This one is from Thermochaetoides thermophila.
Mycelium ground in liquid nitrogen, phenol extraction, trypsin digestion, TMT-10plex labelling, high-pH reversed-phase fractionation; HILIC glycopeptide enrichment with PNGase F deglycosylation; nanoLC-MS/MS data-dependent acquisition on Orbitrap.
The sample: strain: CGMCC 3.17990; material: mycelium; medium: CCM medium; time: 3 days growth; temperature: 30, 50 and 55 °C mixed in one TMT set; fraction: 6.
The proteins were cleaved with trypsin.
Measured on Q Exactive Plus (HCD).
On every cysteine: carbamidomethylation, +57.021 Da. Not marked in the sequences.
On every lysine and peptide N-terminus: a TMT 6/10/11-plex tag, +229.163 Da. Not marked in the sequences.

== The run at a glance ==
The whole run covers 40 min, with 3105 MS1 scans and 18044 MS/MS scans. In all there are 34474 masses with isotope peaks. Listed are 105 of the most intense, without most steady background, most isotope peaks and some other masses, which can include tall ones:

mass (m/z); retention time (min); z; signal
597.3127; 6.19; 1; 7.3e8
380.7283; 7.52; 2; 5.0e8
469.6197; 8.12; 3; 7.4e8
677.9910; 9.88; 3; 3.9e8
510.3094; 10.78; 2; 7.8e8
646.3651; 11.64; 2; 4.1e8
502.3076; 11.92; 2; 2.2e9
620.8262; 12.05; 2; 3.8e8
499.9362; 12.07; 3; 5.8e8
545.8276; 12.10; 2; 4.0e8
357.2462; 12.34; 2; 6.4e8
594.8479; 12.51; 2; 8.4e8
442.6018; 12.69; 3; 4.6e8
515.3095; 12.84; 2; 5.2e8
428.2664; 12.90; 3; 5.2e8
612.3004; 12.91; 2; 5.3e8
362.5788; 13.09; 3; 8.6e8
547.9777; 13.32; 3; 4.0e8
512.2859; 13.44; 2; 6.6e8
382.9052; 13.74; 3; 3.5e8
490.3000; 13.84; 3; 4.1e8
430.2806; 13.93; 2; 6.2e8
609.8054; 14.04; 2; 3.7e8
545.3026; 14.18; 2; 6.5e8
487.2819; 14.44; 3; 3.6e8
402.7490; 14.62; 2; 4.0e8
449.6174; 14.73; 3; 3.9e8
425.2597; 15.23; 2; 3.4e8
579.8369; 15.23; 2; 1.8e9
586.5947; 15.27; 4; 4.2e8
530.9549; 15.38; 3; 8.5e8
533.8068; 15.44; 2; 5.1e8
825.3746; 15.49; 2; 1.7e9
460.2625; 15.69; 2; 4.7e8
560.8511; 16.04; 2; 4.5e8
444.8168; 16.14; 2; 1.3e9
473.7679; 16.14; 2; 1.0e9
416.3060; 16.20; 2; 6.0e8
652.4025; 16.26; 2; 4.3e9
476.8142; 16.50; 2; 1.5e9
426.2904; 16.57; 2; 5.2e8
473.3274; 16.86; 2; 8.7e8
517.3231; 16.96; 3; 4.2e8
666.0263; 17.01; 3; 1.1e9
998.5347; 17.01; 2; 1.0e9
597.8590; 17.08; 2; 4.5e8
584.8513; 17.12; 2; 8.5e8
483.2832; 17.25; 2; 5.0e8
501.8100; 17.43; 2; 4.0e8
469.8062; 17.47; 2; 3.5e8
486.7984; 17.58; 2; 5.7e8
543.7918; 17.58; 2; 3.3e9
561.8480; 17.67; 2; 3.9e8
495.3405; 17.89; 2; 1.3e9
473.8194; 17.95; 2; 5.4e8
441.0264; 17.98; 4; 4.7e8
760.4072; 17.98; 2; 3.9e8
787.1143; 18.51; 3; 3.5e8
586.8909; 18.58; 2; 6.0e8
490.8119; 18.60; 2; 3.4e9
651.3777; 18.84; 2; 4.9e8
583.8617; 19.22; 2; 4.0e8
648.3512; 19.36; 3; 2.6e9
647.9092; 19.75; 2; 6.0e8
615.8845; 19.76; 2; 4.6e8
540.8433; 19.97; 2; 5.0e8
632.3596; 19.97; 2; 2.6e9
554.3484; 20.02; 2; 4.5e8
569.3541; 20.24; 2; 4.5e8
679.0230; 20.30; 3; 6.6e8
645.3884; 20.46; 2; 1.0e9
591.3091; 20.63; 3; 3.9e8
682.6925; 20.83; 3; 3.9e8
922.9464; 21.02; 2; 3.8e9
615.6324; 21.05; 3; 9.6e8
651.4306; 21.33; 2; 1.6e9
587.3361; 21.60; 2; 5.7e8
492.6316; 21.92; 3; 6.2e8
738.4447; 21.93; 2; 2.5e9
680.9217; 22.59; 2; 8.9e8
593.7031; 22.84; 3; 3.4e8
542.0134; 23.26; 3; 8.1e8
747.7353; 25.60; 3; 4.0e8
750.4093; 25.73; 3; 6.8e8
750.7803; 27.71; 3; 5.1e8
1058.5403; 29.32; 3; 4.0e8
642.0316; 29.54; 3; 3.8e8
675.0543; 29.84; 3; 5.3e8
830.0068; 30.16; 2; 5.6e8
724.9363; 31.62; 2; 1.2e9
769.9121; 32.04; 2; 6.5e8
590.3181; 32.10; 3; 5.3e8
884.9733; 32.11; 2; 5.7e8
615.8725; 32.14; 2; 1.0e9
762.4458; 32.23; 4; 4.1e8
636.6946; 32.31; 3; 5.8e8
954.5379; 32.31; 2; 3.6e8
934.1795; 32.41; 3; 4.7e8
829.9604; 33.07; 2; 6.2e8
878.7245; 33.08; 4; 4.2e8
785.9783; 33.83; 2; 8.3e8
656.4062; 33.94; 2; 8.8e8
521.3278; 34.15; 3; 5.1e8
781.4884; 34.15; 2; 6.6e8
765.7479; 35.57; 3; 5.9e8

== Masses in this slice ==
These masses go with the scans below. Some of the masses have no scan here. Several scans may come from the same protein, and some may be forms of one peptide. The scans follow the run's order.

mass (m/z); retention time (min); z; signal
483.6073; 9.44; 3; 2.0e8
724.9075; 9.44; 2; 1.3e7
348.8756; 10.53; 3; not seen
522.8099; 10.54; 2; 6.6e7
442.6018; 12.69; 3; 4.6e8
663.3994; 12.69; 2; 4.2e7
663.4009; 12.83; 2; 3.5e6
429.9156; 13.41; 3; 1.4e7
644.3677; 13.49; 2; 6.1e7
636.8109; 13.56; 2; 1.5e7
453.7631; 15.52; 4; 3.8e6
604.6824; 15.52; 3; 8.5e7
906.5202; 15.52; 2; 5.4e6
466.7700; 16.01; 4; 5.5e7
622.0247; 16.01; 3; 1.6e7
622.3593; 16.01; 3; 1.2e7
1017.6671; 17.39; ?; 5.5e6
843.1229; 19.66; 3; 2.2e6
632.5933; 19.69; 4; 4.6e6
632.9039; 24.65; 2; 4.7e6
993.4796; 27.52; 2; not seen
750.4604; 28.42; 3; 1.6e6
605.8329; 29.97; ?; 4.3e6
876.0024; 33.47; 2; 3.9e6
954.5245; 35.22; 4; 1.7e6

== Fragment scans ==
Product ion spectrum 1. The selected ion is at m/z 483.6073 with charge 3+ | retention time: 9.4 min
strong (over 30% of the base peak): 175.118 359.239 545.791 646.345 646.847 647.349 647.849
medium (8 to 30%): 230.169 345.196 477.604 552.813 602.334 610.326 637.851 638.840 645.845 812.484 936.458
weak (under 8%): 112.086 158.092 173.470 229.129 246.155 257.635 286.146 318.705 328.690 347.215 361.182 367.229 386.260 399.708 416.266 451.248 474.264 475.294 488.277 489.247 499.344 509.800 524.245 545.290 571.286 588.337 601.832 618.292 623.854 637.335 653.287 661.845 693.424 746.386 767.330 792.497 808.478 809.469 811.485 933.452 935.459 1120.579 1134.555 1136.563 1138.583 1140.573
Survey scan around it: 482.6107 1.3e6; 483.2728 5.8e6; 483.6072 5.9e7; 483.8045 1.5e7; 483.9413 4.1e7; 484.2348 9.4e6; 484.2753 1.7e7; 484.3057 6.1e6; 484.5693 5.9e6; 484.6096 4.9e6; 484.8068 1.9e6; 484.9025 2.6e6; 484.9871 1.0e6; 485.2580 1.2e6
Top hit: DGSEKDLAR (confident, 99%)
From: Aconitate hydratase, mitochondrial (CTHT_0048840, G0SB45, Chaetomium thermophilum)
Fragment assignments:
mz,ion
112.086,Imm-R-NH3
158.092,y(1)-NH3
175.118,y(1)
229.129,y(2)-NH3
230.169,cleaved tag
246.155,y(2)
345.196,b(1)
359.239,y(3)
416.266,y(5)++
474.264,y(4)
477.604,precursor-H2O+++
488.277,b(5)++
489.247,b(3)
545.791,b(6)++
552.813,y(8)++
602.334,b(7)++
618.292,b(4)
637.851,b(8)++
Probably mixed in: HM[Oxidation]GLNEYADR/3 at m/z 484.24, with y(3) 361.182, y(4) 524.245, b(3) 571.286, y(5) 653.287, y(6) 767.330

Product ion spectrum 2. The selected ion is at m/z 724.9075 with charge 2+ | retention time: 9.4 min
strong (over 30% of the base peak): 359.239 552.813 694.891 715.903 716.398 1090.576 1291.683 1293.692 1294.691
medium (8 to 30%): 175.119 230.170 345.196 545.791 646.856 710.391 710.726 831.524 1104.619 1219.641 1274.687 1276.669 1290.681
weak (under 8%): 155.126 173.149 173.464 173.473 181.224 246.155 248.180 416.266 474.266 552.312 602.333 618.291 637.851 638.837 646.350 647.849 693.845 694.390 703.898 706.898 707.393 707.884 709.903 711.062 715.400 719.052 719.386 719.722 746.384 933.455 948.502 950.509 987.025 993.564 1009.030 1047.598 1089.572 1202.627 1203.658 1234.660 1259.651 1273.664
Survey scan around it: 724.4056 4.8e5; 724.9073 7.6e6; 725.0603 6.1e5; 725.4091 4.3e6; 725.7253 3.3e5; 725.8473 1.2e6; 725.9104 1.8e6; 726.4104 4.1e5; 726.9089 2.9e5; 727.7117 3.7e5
Same neutral mass as scan 1, at another charge and at about the same time. Recurring here: that scan's b(7)++, b(8)++, y(1), y(2), y(3), y(4), y(5)++ and y(8)++.
Top hit: DGSEKDLAR (confident, 99%)
From: Aconitate hydratase, mitochondrial (CTHT_0048840, G0SB45, Chaetomium thermophilum)
Fragment assignments:
mz,ion
175.119,y(1)
230.170,cleaved tag
246.155,y(2)
345.196,b(1)
359.239,y(3)
416.266,y(5)++
474.266,y(4)
545.791,b(6)++
552.813,y(8)++
602.333,b(7)++
618.291,b(4)
637.851,b(8)++
715.903,precursor-H2O++
716.398,precursor-NH3++
831.524,y(5)
1047.598,y(7)
1090.576,b(6)
1104.619,y(8)
1203.658,b(7)
1274.687,b(8)

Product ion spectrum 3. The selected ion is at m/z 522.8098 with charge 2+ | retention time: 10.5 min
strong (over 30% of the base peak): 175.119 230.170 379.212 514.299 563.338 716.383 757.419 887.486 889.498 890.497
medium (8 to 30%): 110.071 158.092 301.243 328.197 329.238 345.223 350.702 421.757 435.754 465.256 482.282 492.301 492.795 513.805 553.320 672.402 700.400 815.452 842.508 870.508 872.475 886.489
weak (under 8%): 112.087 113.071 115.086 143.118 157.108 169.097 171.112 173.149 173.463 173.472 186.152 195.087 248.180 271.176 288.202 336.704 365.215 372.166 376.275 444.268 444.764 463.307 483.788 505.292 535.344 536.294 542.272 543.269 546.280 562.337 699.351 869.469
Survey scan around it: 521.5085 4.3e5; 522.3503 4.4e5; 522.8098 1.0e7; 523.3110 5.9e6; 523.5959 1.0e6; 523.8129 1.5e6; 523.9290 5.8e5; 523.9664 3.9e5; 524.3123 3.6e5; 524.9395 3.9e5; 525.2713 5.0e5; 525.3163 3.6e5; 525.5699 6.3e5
Top hit: VYAHGLR (confident, 99%)
From: Aconitate hydratase, mitochondrial (CTHT_0048840, G0SB45, Chaetomium thermophilum)
Fragment assignments:
mz,ion
110.071,Imm-H
112.087,Imm-R-NH3
143.118,int GL-CO
157.108,y(1)-H2O
158.092,y(1)-NH3
171.112,int GL
175.119,y(1)
195.087,int HG
230.170,cleaved tag
271.176,y(2)-NH3
288.202,y(2)
301.243,a(1)
328.197,y(3)-NH3
329.238,b(1)
345.223,y(3)
350.702,b(4)++
372.166,int YAH
379.212,b(5)++
435.754,b(6)++
465.256,y(4)-NH3
482.282,y(4)
492.301,b(2)
513.805,precursor-H2O++
514.299,precursor-NH3++
535.344,a(3)
536.294,y(5)-NH3
553.320,y(5)
563.338,b(3)
672.402,a(4)
699.351,y(6)-NH3
700.400,b(4)
716.383,y(6)
757.419,b(5)
842.508,a(6)
870.508,b(6)

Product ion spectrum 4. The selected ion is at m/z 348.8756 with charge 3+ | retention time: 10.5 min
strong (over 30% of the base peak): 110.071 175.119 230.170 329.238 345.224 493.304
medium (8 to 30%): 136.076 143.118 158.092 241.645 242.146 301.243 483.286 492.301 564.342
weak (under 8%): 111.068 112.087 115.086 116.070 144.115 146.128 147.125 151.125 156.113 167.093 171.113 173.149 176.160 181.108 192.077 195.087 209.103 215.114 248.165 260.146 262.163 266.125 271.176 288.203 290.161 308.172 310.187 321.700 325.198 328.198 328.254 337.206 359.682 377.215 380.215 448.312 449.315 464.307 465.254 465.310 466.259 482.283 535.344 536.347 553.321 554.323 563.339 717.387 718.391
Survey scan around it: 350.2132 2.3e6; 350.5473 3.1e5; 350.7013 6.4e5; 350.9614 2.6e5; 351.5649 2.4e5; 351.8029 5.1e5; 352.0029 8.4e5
The same neutral mass as scan 3, in a different charge state and at about the same time. Recurring here: that scan's b(1), b(2), b(3), y(1), y(2), y(3), y(4) and y(5).
Top hit: VYAHGLR (confident, 99%)
From: Aconitate hydratase, mitochondrial (CTHT_0048840, G0SB45, Chaetomium thermophilum)
Fragment assignments:
mz,ion
110.071,Imm-H
112.087,Imm-R-NH3
136.076,Imm-Y
143.118,int GL-CO
158.092,y(1)-NH3
167.093,int HG-CO
171.113,int GL
175.119,y(1)
181.108,int AH-CO
195.087,int HG
209.103,int AH
230.170,cleaved tag
241.645,y(4)++
266.125,int AHG
271.176,y(2)-NH3
288.203,y(2)
301.243,a(1)
308.172,int HGL
328.198,y(3)-NH3
329.238,b(1)
345.224,y(3)
464.307,a(2)
465.254,y(4)-NH3
482.283,y(4)
492.301,b(2)
535.344,a(3)
553.321,y(5)
563.339,b(3)

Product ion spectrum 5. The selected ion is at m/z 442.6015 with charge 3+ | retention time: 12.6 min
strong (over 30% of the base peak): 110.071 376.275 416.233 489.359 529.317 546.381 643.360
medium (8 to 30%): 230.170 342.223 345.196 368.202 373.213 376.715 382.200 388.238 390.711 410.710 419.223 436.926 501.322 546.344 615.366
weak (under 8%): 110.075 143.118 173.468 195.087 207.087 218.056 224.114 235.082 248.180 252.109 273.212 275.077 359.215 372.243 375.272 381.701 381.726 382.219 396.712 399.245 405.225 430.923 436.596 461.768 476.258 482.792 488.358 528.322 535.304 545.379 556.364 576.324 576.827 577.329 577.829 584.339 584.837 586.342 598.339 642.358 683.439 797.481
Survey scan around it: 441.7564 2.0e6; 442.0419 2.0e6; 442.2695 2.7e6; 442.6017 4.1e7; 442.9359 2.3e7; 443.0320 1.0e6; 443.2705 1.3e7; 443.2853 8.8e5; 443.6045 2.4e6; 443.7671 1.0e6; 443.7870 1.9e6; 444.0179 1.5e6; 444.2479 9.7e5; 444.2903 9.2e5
Top hit: DALNHGLK (confident, 99%)
From: Aconitate hydratase, mitochondrial (CTHT_0048840, G0SB45, Chaetomium thermophilum)
Fragment assignments:
mz,ion
110.071,Imm-H
195.087,int HG
224.114,int NH-CO
230.170,cleaved tag
252.109,int NH
342.223,y(4)++
345.196,b(1)
376.275,y(1)
382.200,b(5)-NH3++
388.238,a(2)
390.711,b(5)++
399.245,y(5)++
410.710,b(6)-NH3++
416.233,b(2)
419.223,b(6)++
436.596,precursor-H2O+++
436.926,precursor-NH3+++
482.792,y(7)-NH3++
489.359,y(2)
501.322,a(3)
529.317,b(3)
546.381,y(3)
615.366,a(4)
643.360,b(4)
683.439,y(4)
797.481,y(5)

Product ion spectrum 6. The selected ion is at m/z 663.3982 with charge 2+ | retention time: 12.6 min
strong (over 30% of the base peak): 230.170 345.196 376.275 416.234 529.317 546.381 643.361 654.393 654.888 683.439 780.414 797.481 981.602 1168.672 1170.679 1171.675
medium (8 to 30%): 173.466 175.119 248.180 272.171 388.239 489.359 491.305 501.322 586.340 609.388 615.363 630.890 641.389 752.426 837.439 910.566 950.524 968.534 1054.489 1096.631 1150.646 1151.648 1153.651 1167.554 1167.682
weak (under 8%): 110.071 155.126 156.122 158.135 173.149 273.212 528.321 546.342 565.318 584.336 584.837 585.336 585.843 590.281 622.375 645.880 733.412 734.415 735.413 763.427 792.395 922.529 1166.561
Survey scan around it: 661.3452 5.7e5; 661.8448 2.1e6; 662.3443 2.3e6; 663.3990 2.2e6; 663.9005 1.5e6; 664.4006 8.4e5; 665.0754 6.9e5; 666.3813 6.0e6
Same neutral mass as scan 5, at another charge and at about the same time. Recurring here: that scan's b(2), b(3), b(4), y(1), y(2), y(3), y(4) and y(5).
Top hit: DALNHGLK (confident, 99%)
From: Aconitate hydratase, mitochondrial (CTHT_0048840, G0SB45, Chaetomium thermophilum)
Fragment assignments:
mz,ion
110.071,Imm-H
230.170,cleaved tag
345.196,b(1)
376.275,y(1)
388.239,a(2)
416.234,b(2)
489.359,y(2)
491.305,y(7)++
501.322,a(3)
529.317,b(3)
546.381,y(3)
615.363,a(4)
643.361,b(4)
654.393,precursor-H2O++
654.888,precursor-NH3++
683.439,y(4)
752.426,a(5)
780.414,b(5)
797.481,y(5)
837.439,b(6)
910.566,y(6)
922.529,a(7)
950.524,b(7)
981.602,y(7)

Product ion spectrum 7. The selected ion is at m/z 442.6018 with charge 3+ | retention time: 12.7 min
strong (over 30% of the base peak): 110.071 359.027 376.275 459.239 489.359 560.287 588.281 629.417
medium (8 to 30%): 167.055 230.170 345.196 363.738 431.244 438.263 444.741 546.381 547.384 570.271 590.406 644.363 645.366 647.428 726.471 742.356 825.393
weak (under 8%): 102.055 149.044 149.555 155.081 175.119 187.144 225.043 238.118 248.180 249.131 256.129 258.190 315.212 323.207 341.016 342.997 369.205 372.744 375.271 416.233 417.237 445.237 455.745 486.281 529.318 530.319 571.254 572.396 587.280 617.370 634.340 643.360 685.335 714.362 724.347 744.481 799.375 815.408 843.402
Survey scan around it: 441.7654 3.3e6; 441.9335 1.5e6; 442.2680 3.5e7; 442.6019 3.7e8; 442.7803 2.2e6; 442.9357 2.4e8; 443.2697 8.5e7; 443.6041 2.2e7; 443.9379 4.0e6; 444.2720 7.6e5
Same precursor as scan 5 and at about the same time. The peaks in common include that scan's b(1), b(2), b(3), b(4), y(1), y(2) and y(3).
Top hit: DALNHGLK (confident, 99%)
From: Aconitate hydratase, mitochondrial (CTHT_0048840, G0SB45, Chaetomium thermophilum)
Fragment assignments:
mz,ion
110.071,Imm-H
230.170,cleaved tag
345.196,b(1)
376.275,y(1)
416.233,b(2)
489.359,y(2)
529.318,b(3)
546.381,y(3)
643.360,b(4)

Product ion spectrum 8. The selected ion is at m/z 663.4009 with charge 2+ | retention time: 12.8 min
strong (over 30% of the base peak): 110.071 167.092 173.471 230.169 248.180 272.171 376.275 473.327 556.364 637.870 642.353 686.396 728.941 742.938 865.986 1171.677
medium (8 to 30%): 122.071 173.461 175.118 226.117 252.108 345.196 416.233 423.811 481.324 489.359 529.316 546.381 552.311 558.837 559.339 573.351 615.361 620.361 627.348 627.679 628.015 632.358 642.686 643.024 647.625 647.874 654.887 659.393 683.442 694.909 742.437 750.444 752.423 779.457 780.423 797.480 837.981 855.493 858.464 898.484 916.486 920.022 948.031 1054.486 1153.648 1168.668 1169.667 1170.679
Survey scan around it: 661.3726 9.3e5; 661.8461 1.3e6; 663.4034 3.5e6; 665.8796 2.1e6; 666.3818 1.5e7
The same neutral mass as scan 7, at another charge and at about the same time. Shared peaks include scan 7's b(1), b(2), b(3), y(1), y(2) and y(3).
Top hit: DALNHGLK (fairly confident, 90%)
From: Aconitate hydratase, mitochondrial (CTHT_0048840, G0SB45, Chaetomium thermophilum)
Fragment assignments:
mz,ion
110.071,Imm-H
230.169,cleaved tag
345.196,b(1)
376.275,y(1)
416.233,b(2)
489.359,y(2)
529.316,b(3)
546.381,y(3)
654.887,precursor-NH3++
683.442,y(4)
752.423,a(5)
780.423,b(5)
797.480,y(5)

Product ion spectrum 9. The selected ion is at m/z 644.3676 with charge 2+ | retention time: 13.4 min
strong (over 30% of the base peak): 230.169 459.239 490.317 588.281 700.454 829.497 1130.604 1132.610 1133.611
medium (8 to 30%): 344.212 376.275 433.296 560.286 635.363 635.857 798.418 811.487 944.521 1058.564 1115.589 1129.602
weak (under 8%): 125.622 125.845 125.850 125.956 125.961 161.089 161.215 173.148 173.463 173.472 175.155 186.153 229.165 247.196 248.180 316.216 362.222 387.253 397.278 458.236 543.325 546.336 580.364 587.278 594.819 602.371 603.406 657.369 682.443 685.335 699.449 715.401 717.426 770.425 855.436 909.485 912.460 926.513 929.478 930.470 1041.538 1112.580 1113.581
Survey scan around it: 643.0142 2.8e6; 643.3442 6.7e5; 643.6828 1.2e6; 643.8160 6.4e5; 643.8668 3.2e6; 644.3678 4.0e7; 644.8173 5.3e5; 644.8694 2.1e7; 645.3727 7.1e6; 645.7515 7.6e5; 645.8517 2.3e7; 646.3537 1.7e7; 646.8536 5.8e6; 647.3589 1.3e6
Top hit: NDEPLGGK (confident, 99%)
From: Xaa-Pro aminopeptidase (CTHT_0021370, G0S3I4, Chaetomium thermophilum)
Fragment assignments:
mz,ion
230.169,cleaved tag
316.216,a(1)
344.212,b(1)
376.275,y(1)
433.296,y(2)
459.239,b(2)
490.317,y(3)
560.286,a(3)
588.281,b(3)
603.406,y(4)
635.363,precursor-H2O++
635.857,precursor-NH3++
685.335,b(4)
700.454,y(5)
770.425,a(5)
798.418,b(5)
811.487,y(6)-H2O
829.497,y(6)
855.436,b(6)
912.460,b(7)
926.513,y(7)-H2O
944.521,y(7)

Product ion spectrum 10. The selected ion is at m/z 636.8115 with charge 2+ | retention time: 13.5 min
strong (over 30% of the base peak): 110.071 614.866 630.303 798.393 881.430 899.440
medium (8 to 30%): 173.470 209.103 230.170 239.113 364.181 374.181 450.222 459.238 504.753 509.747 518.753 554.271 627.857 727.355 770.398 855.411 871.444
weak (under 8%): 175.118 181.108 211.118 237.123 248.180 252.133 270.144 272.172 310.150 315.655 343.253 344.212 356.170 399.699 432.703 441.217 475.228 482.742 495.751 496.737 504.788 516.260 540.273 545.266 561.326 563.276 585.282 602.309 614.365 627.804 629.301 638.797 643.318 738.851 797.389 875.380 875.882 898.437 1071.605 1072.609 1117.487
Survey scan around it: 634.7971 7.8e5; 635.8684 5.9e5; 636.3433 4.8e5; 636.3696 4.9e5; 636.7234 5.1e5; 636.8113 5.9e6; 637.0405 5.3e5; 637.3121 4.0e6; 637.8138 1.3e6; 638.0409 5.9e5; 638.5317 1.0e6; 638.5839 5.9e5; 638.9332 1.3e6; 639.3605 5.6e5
Top hit: NDGNPATHAF (confident, 99%)
From: Aconitate hydratase, mitochondrial (CTHT_0048840, G0SB45, Chaetomium thermophilum)
Fragment assignments:
mz,ion
110.071,Imm-H
181.108,int HA-CO
209.103,int HA
211.118,int TH-CO
230.170,cleaved tag
237.123,y(2)
239.113,int TH
252.133,int PAT-H2O
270.144,int PAT
310.150,int ATH
344.212,b(1)
356.170,y(3)-H2O
374.181,y(3)
459.238,b(2)
475.228,y(4)
509.747,b(8)-H2O++
516.260,b(3)
518.753,b(8)++
545.266,b(9)-H2O++
554.271,b(9)++
602.309,a(4)
627.804,precursor-H2O++
630.303,b(4)
643.318,y(6)
727.355,b(5)
770.398,a(6)
798.393,b(6)
871.444,a(7)
881.430,b(7)-H2O
899.440,b(7)

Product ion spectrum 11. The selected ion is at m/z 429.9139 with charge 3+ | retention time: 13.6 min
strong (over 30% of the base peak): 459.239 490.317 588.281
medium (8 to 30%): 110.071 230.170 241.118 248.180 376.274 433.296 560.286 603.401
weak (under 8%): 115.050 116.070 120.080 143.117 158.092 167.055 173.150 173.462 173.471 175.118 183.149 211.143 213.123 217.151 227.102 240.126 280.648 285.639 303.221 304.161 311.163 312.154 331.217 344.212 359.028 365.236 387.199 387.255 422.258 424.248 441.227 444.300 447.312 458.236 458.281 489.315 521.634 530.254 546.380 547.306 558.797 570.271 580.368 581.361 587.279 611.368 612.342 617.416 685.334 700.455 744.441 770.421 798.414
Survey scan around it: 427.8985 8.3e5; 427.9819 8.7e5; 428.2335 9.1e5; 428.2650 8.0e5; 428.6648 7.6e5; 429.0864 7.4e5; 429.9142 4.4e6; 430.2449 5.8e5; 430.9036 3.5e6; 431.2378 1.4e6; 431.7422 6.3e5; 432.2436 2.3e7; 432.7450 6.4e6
Same neutral mass as scan 9, at another charge and at about the same time. The peaks in common include that scan's b(3), b(4), b(5), y(1), y(2), y(3), y(4) and y(5).
Top hit: NDEPLGGK (confident, 99%)
From: Xaa-Pro aminopeptidase (CTHT_0021370, G0S3I4, Chaetomium thermophilum)
Fragment assignments:
mz,ion
115.050,int GG
183.149,int PL-CO
211.143,int PL
217.151,y(2)++
227.102,int EP
230.170,cleaved tag
344.212,b(1)
376.274,y(1)
433.296,y(2)
441.227,b(2)-H2O
459.239,b(2)
490.317,y(3)
560.286,a(3)
570.271,b(3)-H2O
588.281,b(3)
603.401,y(4)
685.334,b(4)
700.455,y(5)
770.421,a(5)
798.414,b(5)

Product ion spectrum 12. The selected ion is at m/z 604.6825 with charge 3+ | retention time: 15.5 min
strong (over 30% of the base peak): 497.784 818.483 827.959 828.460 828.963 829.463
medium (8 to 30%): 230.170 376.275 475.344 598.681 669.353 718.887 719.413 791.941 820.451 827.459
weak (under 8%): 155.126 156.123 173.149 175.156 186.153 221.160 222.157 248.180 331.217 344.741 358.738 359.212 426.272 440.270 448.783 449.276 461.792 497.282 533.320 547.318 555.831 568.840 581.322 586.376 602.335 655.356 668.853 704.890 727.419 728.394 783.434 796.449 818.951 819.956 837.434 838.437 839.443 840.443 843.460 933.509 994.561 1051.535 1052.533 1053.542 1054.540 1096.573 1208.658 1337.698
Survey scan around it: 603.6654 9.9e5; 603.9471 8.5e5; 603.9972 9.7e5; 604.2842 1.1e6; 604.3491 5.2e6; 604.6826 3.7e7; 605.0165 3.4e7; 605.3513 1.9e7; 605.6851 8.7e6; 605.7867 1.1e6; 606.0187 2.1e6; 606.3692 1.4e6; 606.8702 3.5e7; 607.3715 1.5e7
Top hit: EKYDVDEVK (confident, 99%)
From: Xaa-Pro aminopeptidase (CTHT_0021370, G0S3I4, Chaetomium thermophilum)
Fragment assignments:
mz,ion
230.170,cleaved tag
331.217,a(1)
358.738,b(2)++
359.212,b(1)
376.275,y(1)
440.270,b(3)++
475.344,y(2)
497.784,b(4)++
547.318,b(5)++
586.376,y(3)-H2O
598.681,precursor-H2O+++
669.353,b(7)++
718.887,b(8)++
719.413,y(4)
727.419,y(8)++
818.483,y(5)
933.509,y(6)
994.561,b(4)
1096.573,y(7)
1208.658,b(6)
1337.698,b(7)

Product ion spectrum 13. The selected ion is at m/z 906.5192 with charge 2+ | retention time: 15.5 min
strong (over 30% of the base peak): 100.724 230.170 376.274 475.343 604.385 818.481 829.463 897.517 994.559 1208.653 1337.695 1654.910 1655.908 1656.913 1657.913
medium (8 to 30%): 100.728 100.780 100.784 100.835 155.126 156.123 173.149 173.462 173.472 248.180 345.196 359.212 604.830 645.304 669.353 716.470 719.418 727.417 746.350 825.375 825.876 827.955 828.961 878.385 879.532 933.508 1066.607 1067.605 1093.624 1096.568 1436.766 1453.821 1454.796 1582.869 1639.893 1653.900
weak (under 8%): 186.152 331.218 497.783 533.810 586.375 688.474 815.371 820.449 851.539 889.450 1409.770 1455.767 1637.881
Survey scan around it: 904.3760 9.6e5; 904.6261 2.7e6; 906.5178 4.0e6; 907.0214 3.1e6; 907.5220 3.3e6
Same neutral mass as scan 12, in a different charge state and at about the same time. Recurring here: that scan's b(7)++, y(1), y(2), y(4), y(5), y(6), y(7) and y(8)++.
Top hit: EKYDVDEVK (confident, 99%)
From: Xaa-Pro aminopeptidase (CTHT_0021370, G0S3I4, Chaetomium thermophilum)
Fragment assignments:
mz,ion
230.170,cleaved tag
331.218,a(1)
359.212,b(1)
376.274,y(1)
475.343,y(2)
497.783,b(4)++
586.375,y(3)-H2O
604.385,y(3)
604.830,b(6)++
669.353,b(7)++
688.474,a(2)
716.470,b(2)
719.418,y(4)
727.417,y(8)++
818.481,y(5)
851.539,a(3)
879.532,b(3)
897.517,precursor-H2O++
933.508,y(6)
994.559,b(4)
1093.624,b(5)
1096.568,y(7)
1208.653,b(6)
1337.695,b(7)
1436.766,b(8)
1453.821,y(8)

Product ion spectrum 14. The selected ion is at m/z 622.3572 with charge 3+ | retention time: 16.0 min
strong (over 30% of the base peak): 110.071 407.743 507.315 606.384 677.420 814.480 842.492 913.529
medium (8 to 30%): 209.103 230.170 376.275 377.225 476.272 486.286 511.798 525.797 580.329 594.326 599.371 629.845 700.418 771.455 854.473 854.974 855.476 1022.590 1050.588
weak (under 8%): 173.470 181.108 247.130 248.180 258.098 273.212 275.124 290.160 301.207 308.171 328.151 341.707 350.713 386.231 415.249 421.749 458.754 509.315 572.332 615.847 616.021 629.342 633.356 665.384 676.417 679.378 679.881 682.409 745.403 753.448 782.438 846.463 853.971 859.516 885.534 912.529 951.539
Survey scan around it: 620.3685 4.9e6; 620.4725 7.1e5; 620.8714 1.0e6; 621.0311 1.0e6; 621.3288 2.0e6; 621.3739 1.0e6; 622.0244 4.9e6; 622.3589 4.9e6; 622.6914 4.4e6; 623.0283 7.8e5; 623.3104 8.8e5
Top hit: ANAITAAAHHAVMK isolated at M+1 (confident, 99%)
From: Xaa-Pro aminopeptidase (CTHT_0021370, G0S3I4, Chaetomium thermophilum)
Fragment assignments:
mz,ion
110.071,Imm-H
181.108,int AH-CO
209.103,int AH
230.170,cleaved tag
247.130,int HH-CO
273.212,a(1)
275.124,int HH
301.207,b(1)
308.171,int HAV
376.275,y(1)
407.743,y(5)++
415.249,b(2)
476.272,y(6)++
486.286,b(3)
507.315,y(2)
525.797,b(9)++
594.326,b(10)++
599.371,b(4)
606.384,y(3)
616.021,precursor-H2O+++
629.845,b(11)++
633.356,y(10)++
677.420,y(4)
679.378,b(12)++
679.881,b(12)++ M+1
682.409,b(5)-H2O
700.418,b(5)
753.448,b(6)-H2O
771.455,b(6)
782.438,y(13)++
814.480,y(5)
842.492,b(7)
885.534,a(8)
913.529,b(8)
951.539,y(6)
1022.590,a(9)
1050.588,b(9)

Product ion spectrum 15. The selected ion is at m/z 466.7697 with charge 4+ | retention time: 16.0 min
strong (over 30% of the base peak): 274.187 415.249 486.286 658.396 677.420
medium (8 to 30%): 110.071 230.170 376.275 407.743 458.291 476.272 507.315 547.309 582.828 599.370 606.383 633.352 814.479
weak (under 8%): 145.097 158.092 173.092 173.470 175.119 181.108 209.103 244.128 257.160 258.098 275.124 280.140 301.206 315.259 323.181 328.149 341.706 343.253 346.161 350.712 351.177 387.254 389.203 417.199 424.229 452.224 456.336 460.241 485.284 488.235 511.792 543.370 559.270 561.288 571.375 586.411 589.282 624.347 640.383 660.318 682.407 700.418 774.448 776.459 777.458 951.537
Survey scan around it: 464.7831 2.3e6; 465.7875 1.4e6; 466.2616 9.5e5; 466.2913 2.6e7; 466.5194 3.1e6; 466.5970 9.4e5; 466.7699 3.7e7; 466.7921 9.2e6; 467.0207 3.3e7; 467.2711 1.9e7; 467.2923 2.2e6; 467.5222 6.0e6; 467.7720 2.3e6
Top hit: ANAITAAAHHAVMK (confident, 99%)
From: Xaa-Pro aminopeptidase (CTHT_0021370, G0S3I4, Chaetomium thermophilum)
Fragment assignments:
mz,ion
110.071,Imm-H
145.097,int TA-CO
173.092,int TA
181.108,int AH-CO
209.103,int AH
230.170,cleaved tag
244.128,int TAA
275.124,int HH
280.140,int AAH
301.206,b(1)
346.161,int AHH
351.177,int AAAH
376.275,y(1)
387.254,a(2)
407.743,y(5)++
415.249,b(2)
417.199,int AAHH
458.291,a(3)
476.272,y(6)++
486.286,b(3)
507.315,y(2)
511.792,y(7)++
547.309,y(8)++
571.375,a(4)
582.828,y(9)++
599.370,b(4)
606.383,y(3)
624.347,y(10)-H2O++
633.352,y(10)++
677.420,y(4)
682.407,b(5)-H2O
700.418,b(5)
814.479,y(5)
951.537,y(6)

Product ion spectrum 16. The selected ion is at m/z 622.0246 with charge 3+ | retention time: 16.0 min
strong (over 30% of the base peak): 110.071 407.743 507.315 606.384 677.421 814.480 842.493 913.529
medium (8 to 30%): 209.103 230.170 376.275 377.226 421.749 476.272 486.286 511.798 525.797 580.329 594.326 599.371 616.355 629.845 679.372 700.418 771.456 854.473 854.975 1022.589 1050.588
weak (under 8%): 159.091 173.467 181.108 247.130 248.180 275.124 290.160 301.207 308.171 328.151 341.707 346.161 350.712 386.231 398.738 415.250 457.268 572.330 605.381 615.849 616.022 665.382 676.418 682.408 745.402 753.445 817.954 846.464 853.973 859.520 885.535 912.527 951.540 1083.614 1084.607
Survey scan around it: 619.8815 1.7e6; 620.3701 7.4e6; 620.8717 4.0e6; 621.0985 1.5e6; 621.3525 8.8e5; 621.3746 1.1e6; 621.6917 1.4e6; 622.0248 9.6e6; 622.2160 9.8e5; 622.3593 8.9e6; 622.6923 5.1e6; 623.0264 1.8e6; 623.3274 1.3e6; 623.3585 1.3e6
The same neutral mass as scan 15, in a different charge state and at about the same time. Shared peaks include scan 15's y(1), y(2), y(3), y(4), y(5), y(5)++, y(6) and y(6)++.
Top hit: ANAITAAAHHAVMK (confident, 99%)
From: Xaa-Pro aminopeptidase (CTHT_0021370, G0S3I4, Chaetomium thermophilum)
Fragment assignments:
mz,ion
110.071,Imm-H
181.108,int AH-CO
209.103,int AH
230.170,cleaved tag
247.130,int HH-CO
275.124,int HH
301.207,b(1)
308.171,int HAV
346.161,int AHH
376.275,y(1)
407.743,y(5)++
415.250,b(2)
476.272,y(6)++
486.286,b(3)
507.315,y(2)
525.797,b(9)++
594.326,b(10)++
599.371,b(4)
606.384,y(3)
616.022,precursor-H2O+++
616.355,precursor-NH3+++
629.845,b(11)++
677.421,y(4)
682.408,b(5)-H2O
700.418,b(5)
753.445,b(6)-H2O
771.456,b(6)
814.480,y(5)
842.493,b(7)
885.535,a(8)
913.529,b(8)
951.540,y(6)
1022.589,a(9)
1050.588,b(9)

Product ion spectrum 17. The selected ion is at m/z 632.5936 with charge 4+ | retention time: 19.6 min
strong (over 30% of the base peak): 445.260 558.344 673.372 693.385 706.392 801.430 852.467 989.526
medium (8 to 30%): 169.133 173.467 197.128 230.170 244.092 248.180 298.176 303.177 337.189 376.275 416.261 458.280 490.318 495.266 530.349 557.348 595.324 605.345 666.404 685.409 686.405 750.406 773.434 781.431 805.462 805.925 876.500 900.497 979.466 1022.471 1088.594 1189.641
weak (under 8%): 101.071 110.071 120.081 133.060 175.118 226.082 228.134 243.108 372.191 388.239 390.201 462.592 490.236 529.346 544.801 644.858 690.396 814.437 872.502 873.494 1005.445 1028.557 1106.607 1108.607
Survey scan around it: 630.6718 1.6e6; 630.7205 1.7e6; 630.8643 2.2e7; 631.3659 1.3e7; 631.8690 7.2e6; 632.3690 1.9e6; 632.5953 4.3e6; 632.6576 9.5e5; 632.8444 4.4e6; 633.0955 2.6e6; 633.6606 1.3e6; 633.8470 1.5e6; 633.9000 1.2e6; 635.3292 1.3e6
Top hit: SAGLDQVQNPVTVHADHLIAGR (confident, 99%)
From: Aconitate hydratase, mitochondrial (CTHT_0048840, G0SB45, Chaetomium thermophilum)
Fragment assignments:
mz,ion
101.071,Imm-Q
110.071,Imm-H
169.133,int PV-CO
175.118,y(1)
197.128,int PV
228.134,int QV
230.170,cleaved tag
243.108,int QN
244.092,int DQ
298.176,int PVT
303.177,y(3)
388.239,b(2)
416.261,y(4)
445.260,b(3)
462.592,y(13)+++
495.266,y(9)++
529.346,y(5)
530.349,a(4)
544.801,y(10)++
558.344,b(4)
595.324,y(11)++
644.858,y(12)++
666.404,y(6)
673.372,b(5)
693.385,y(13)++
750.406,y(14)++
773.434,a(6)
781.431,y(7)
801.430,b(6)
805.925,y(15)-NH3++
814.437,y(15)++
852.467,y(8)
872.502,a(7)
900.497,b(7)
989.526,y(9)
1028.557,b(8)
1088.594,y(10)
1189.641,y(11)

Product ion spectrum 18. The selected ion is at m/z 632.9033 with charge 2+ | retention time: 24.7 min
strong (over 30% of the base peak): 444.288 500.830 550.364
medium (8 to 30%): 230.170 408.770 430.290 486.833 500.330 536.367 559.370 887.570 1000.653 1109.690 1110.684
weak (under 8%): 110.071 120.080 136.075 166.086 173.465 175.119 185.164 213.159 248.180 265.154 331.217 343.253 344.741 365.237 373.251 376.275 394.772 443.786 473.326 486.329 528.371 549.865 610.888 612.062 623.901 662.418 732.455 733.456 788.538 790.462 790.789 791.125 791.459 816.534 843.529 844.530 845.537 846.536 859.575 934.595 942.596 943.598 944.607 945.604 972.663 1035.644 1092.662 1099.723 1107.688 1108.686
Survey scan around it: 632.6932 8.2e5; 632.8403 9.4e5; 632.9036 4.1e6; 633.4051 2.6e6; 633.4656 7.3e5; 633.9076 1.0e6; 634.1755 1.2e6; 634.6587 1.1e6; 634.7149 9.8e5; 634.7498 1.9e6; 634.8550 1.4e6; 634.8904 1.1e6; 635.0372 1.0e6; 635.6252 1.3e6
Top hit: TKGAALVF (fairly confident, 95%)
From: 60S ribosomal protein L44-like protein (CTHT_0055350, G0SBZ6, Chaetomium thermophilum)
Fragment assignments:
mz,ion
120.080,Imm-F
166.086,y(1)
185.164,int LV-CO
213.159,int LV
230.170,cleaved tag
265.154,y(2)
331.217,b(1)
408.770,b(4)++
444.288,b(5)++
500.830,b(6)++
550.364,b(7)++
623.901,precursor-H2O++
788.538,a(4)
816.534,b(4)
859.575,a(5)
887.570,b(5)
934.595,y(7)
972.663,a(6)
1000.653,b(6)
1099.723,b(7)

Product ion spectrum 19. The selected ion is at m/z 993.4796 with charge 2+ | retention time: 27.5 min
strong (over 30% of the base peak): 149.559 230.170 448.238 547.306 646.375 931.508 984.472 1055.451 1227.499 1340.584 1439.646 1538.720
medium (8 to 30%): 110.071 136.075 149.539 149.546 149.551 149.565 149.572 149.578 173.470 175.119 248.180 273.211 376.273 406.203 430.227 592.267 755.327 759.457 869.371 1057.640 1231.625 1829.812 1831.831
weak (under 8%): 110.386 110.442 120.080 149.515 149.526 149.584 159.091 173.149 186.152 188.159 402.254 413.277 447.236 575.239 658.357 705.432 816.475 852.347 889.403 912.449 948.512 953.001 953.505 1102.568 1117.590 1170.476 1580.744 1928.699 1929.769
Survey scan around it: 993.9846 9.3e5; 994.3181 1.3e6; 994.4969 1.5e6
Top hit: W[Dioxidation]VVIGDWNYGEGSSR (fairly confident, 90%)
From: Aconitate hydratase, mitochondrial (CTHT_0048840, G0SB45, Chaetomium thermophilum)
Fragment assignments:
mz,ion
136.075,Imm-Y
159.091,Imm-W
175.119,y(1)
230.170,cleaved tag
406.203,y(4)
448.238,b(1)
547.306,b(2)
575.239,y(6)-NH3
592.267,y(6)
646.375,b(3)
755.327,y(7)
759.457,b(4)
816.475,b(5)
852.347,y(8)-NH3
869.371,y(8)
931.508,b(6)
984.472,precursor-H2O++
1055.451,y(9)
1117.590,b(7)
1170.476,y(10)
1227.499,y(11)
1231.625,b(8)
1340.584,y(12)
1439.646,y(13)
1538.720,y(14)
1580.744,b(11)

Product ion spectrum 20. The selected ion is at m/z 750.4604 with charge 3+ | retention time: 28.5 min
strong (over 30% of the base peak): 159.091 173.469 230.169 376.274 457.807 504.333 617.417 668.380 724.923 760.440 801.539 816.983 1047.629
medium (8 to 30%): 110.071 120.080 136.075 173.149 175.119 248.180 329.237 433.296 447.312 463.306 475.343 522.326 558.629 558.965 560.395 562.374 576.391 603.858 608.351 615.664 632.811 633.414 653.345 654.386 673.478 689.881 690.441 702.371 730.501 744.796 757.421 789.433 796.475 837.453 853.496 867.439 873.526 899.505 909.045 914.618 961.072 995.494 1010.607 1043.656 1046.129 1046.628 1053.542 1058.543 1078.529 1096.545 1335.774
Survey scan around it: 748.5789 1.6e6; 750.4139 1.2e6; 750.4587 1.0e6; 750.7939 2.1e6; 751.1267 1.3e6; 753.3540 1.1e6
Top hit: unassigned

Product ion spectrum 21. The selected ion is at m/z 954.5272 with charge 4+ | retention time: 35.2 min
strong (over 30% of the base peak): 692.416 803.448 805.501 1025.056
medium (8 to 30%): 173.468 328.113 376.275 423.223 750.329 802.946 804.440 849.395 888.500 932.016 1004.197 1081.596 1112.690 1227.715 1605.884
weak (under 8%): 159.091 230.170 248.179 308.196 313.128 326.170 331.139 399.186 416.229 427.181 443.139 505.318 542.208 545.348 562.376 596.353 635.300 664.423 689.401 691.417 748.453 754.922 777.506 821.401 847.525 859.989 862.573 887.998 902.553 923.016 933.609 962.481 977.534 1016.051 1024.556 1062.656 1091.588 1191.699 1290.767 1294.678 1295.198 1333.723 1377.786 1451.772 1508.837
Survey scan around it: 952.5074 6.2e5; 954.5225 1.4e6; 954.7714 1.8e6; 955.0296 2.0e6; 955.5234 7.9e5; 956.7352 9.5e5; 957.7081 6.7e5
Top hit: TTLFIPPIDPDDVIWSGLPMSVEEAKEK (confident, 99%)
From: Xaa-Pro aminopeptidase (CTHT_0021370, G0S3I4, Chaetomium thermophilum)
Fragment assignments:
mz,ion
159.091,Imm-W
230.170,cleaved tag
308.196,int IPP
313.128,int WSG-H2O
326.170,int PID
328.113,int DPD
331.139,int WSG
376.275,y(1)
423.223,int PPID
427.181,int PDDV
443.139,int DPDD
505.318,y(2)
545.348,b(3)
596.353,y(6)++
635.300,int PPIDPD
664.423,a(4)
689.401,y(8)++
692.416,b(4)
754.922,y(9)++
777.506,a(5)
803.448,y(10)++
805.501,b(5)
859.989,y(11)++
862.573,y(3)
888.500,y(12)++
902.553,b(6)
923.016,y(13)-H2O++
932.016,y(13)++
933.609,y(4)
1004.197,y(23)+++
1016.051,y(14)-H2O++
1025.056,y(14)++
1062.656,y(5)
1081.596,y(15)++
1112.690,b(8)
1191.699,y(6)
1227.715,b(9)
1290.767,y(7)
1294.678,y(19)++
1377.786,y(8)
1508.837,y(9)
1605.884,y(10)

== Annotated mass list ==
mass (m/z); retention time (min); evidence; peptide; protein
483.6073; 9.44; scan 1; DGSEKDLAR; Aconitate hydratase, mitochondrial (G0SB45)
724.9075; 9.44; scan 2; DGSEKDLAR; Aconitate hydratase, mitochondrial (G0SB45)
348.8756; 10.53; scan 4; VYAHGLR; Aconitate hydratase, mitochondrial (G0SB45)
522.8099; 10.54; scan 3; VYAHGLR; Aconitate hydratase, mitochondrial (G0SB45)
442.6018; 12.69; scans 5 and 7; DALNHGLK; Aconitate hydratase, mitochondrial (G0SB45)
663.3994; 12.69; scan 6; DALNHGLK; Aconitate hydratase, mitochondrial (G0SB45)
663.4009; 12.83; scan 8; DALNHGLK; Aconitate hydratase, mitochondrial (G0SB45)
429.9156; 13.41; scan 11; NDEPLGGK; Xaa-Pro aminopeptidase (G0S3I4)
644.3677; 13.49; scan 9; NDEPLGGK; Xaa-Pro aminopeptidase (G0S3I4)
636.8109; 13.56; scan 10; NDGNPATHAF; Aconitate hydratase, mitochondrial (G0SB45)
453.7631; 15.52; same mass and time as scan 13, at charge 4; EKYDVDEVK; Xaa-Pro aminopeptidase (G0S3I4)
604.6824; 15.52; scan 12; EKYDVDEVK; Xaa-Pro aminopeptidase (G0S3I4)
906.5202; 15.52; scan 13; EKYDVDEVK; Xaa-Pro aminopeptidase (G0S3I4)
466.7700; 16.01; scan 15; ANAITAAAHHAVMK; Xaa-Pro aminopeptidase (G0S3I4)
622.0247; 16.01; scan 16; ANAITAAAHHAVMK; Xaa-Pro aminopeptidase (G0S3I4)
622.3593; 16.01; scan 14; ANAITAAAHHAVMK isolated at M+1; Xaa-Pro aminopeptidase (G0S3I4)
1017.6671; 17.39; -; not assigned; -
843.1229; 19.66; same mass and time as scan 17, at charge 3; SAGLDQVQNPVTVHADHLIAGR; Aconitate hydratase, mitochondrial (G0SB45)
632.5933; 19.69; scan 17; SAGLDQVQNPVTVHADHLIAGR; Aconitate hydratase, mitochondrial (G0SB45)
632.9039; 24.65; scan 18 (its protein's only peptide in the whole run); TKGAALVF; 60S ribosomal protein L44-like protein (G0SBZ6) (rests on one peptide)
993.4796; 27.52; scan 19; W[Dioxidation]VVIGDWNYGEGSSR; Aconitate hydratase, mitochondrial (G0SB45)
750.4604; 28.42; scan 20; not assigned; -
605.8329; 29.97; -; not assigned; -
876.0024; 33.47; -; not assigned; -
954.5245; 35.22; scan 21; TTLFIPPIDPDDVIWSGLPMSVEEAKEK; Xaa-Pro aminopeptidase (G0S3I4)

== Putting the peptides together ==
- Scans 1, 2, 3, 4, 5, 6, 7, 8, 10, 17 and 19: 6 peptides of Aconitate hydratase, mitochondrial (CTHT_0048840, G0SB45, Chaetomium thermophilum). These scans cover residues 118-148, 305-311, 386-393, 464-473 and 641-655 of its 764 residues.
- Scans 9, 11, 12, 13, 14, 15, 16 and 21: 4 peptides of Xaa-Pro aminopeptidase (CTHT_0021370, G0S3I4, Chaetomium thermophilum). These scans cover residues 84-118, 189-202 and 249-256 of its 466 residues.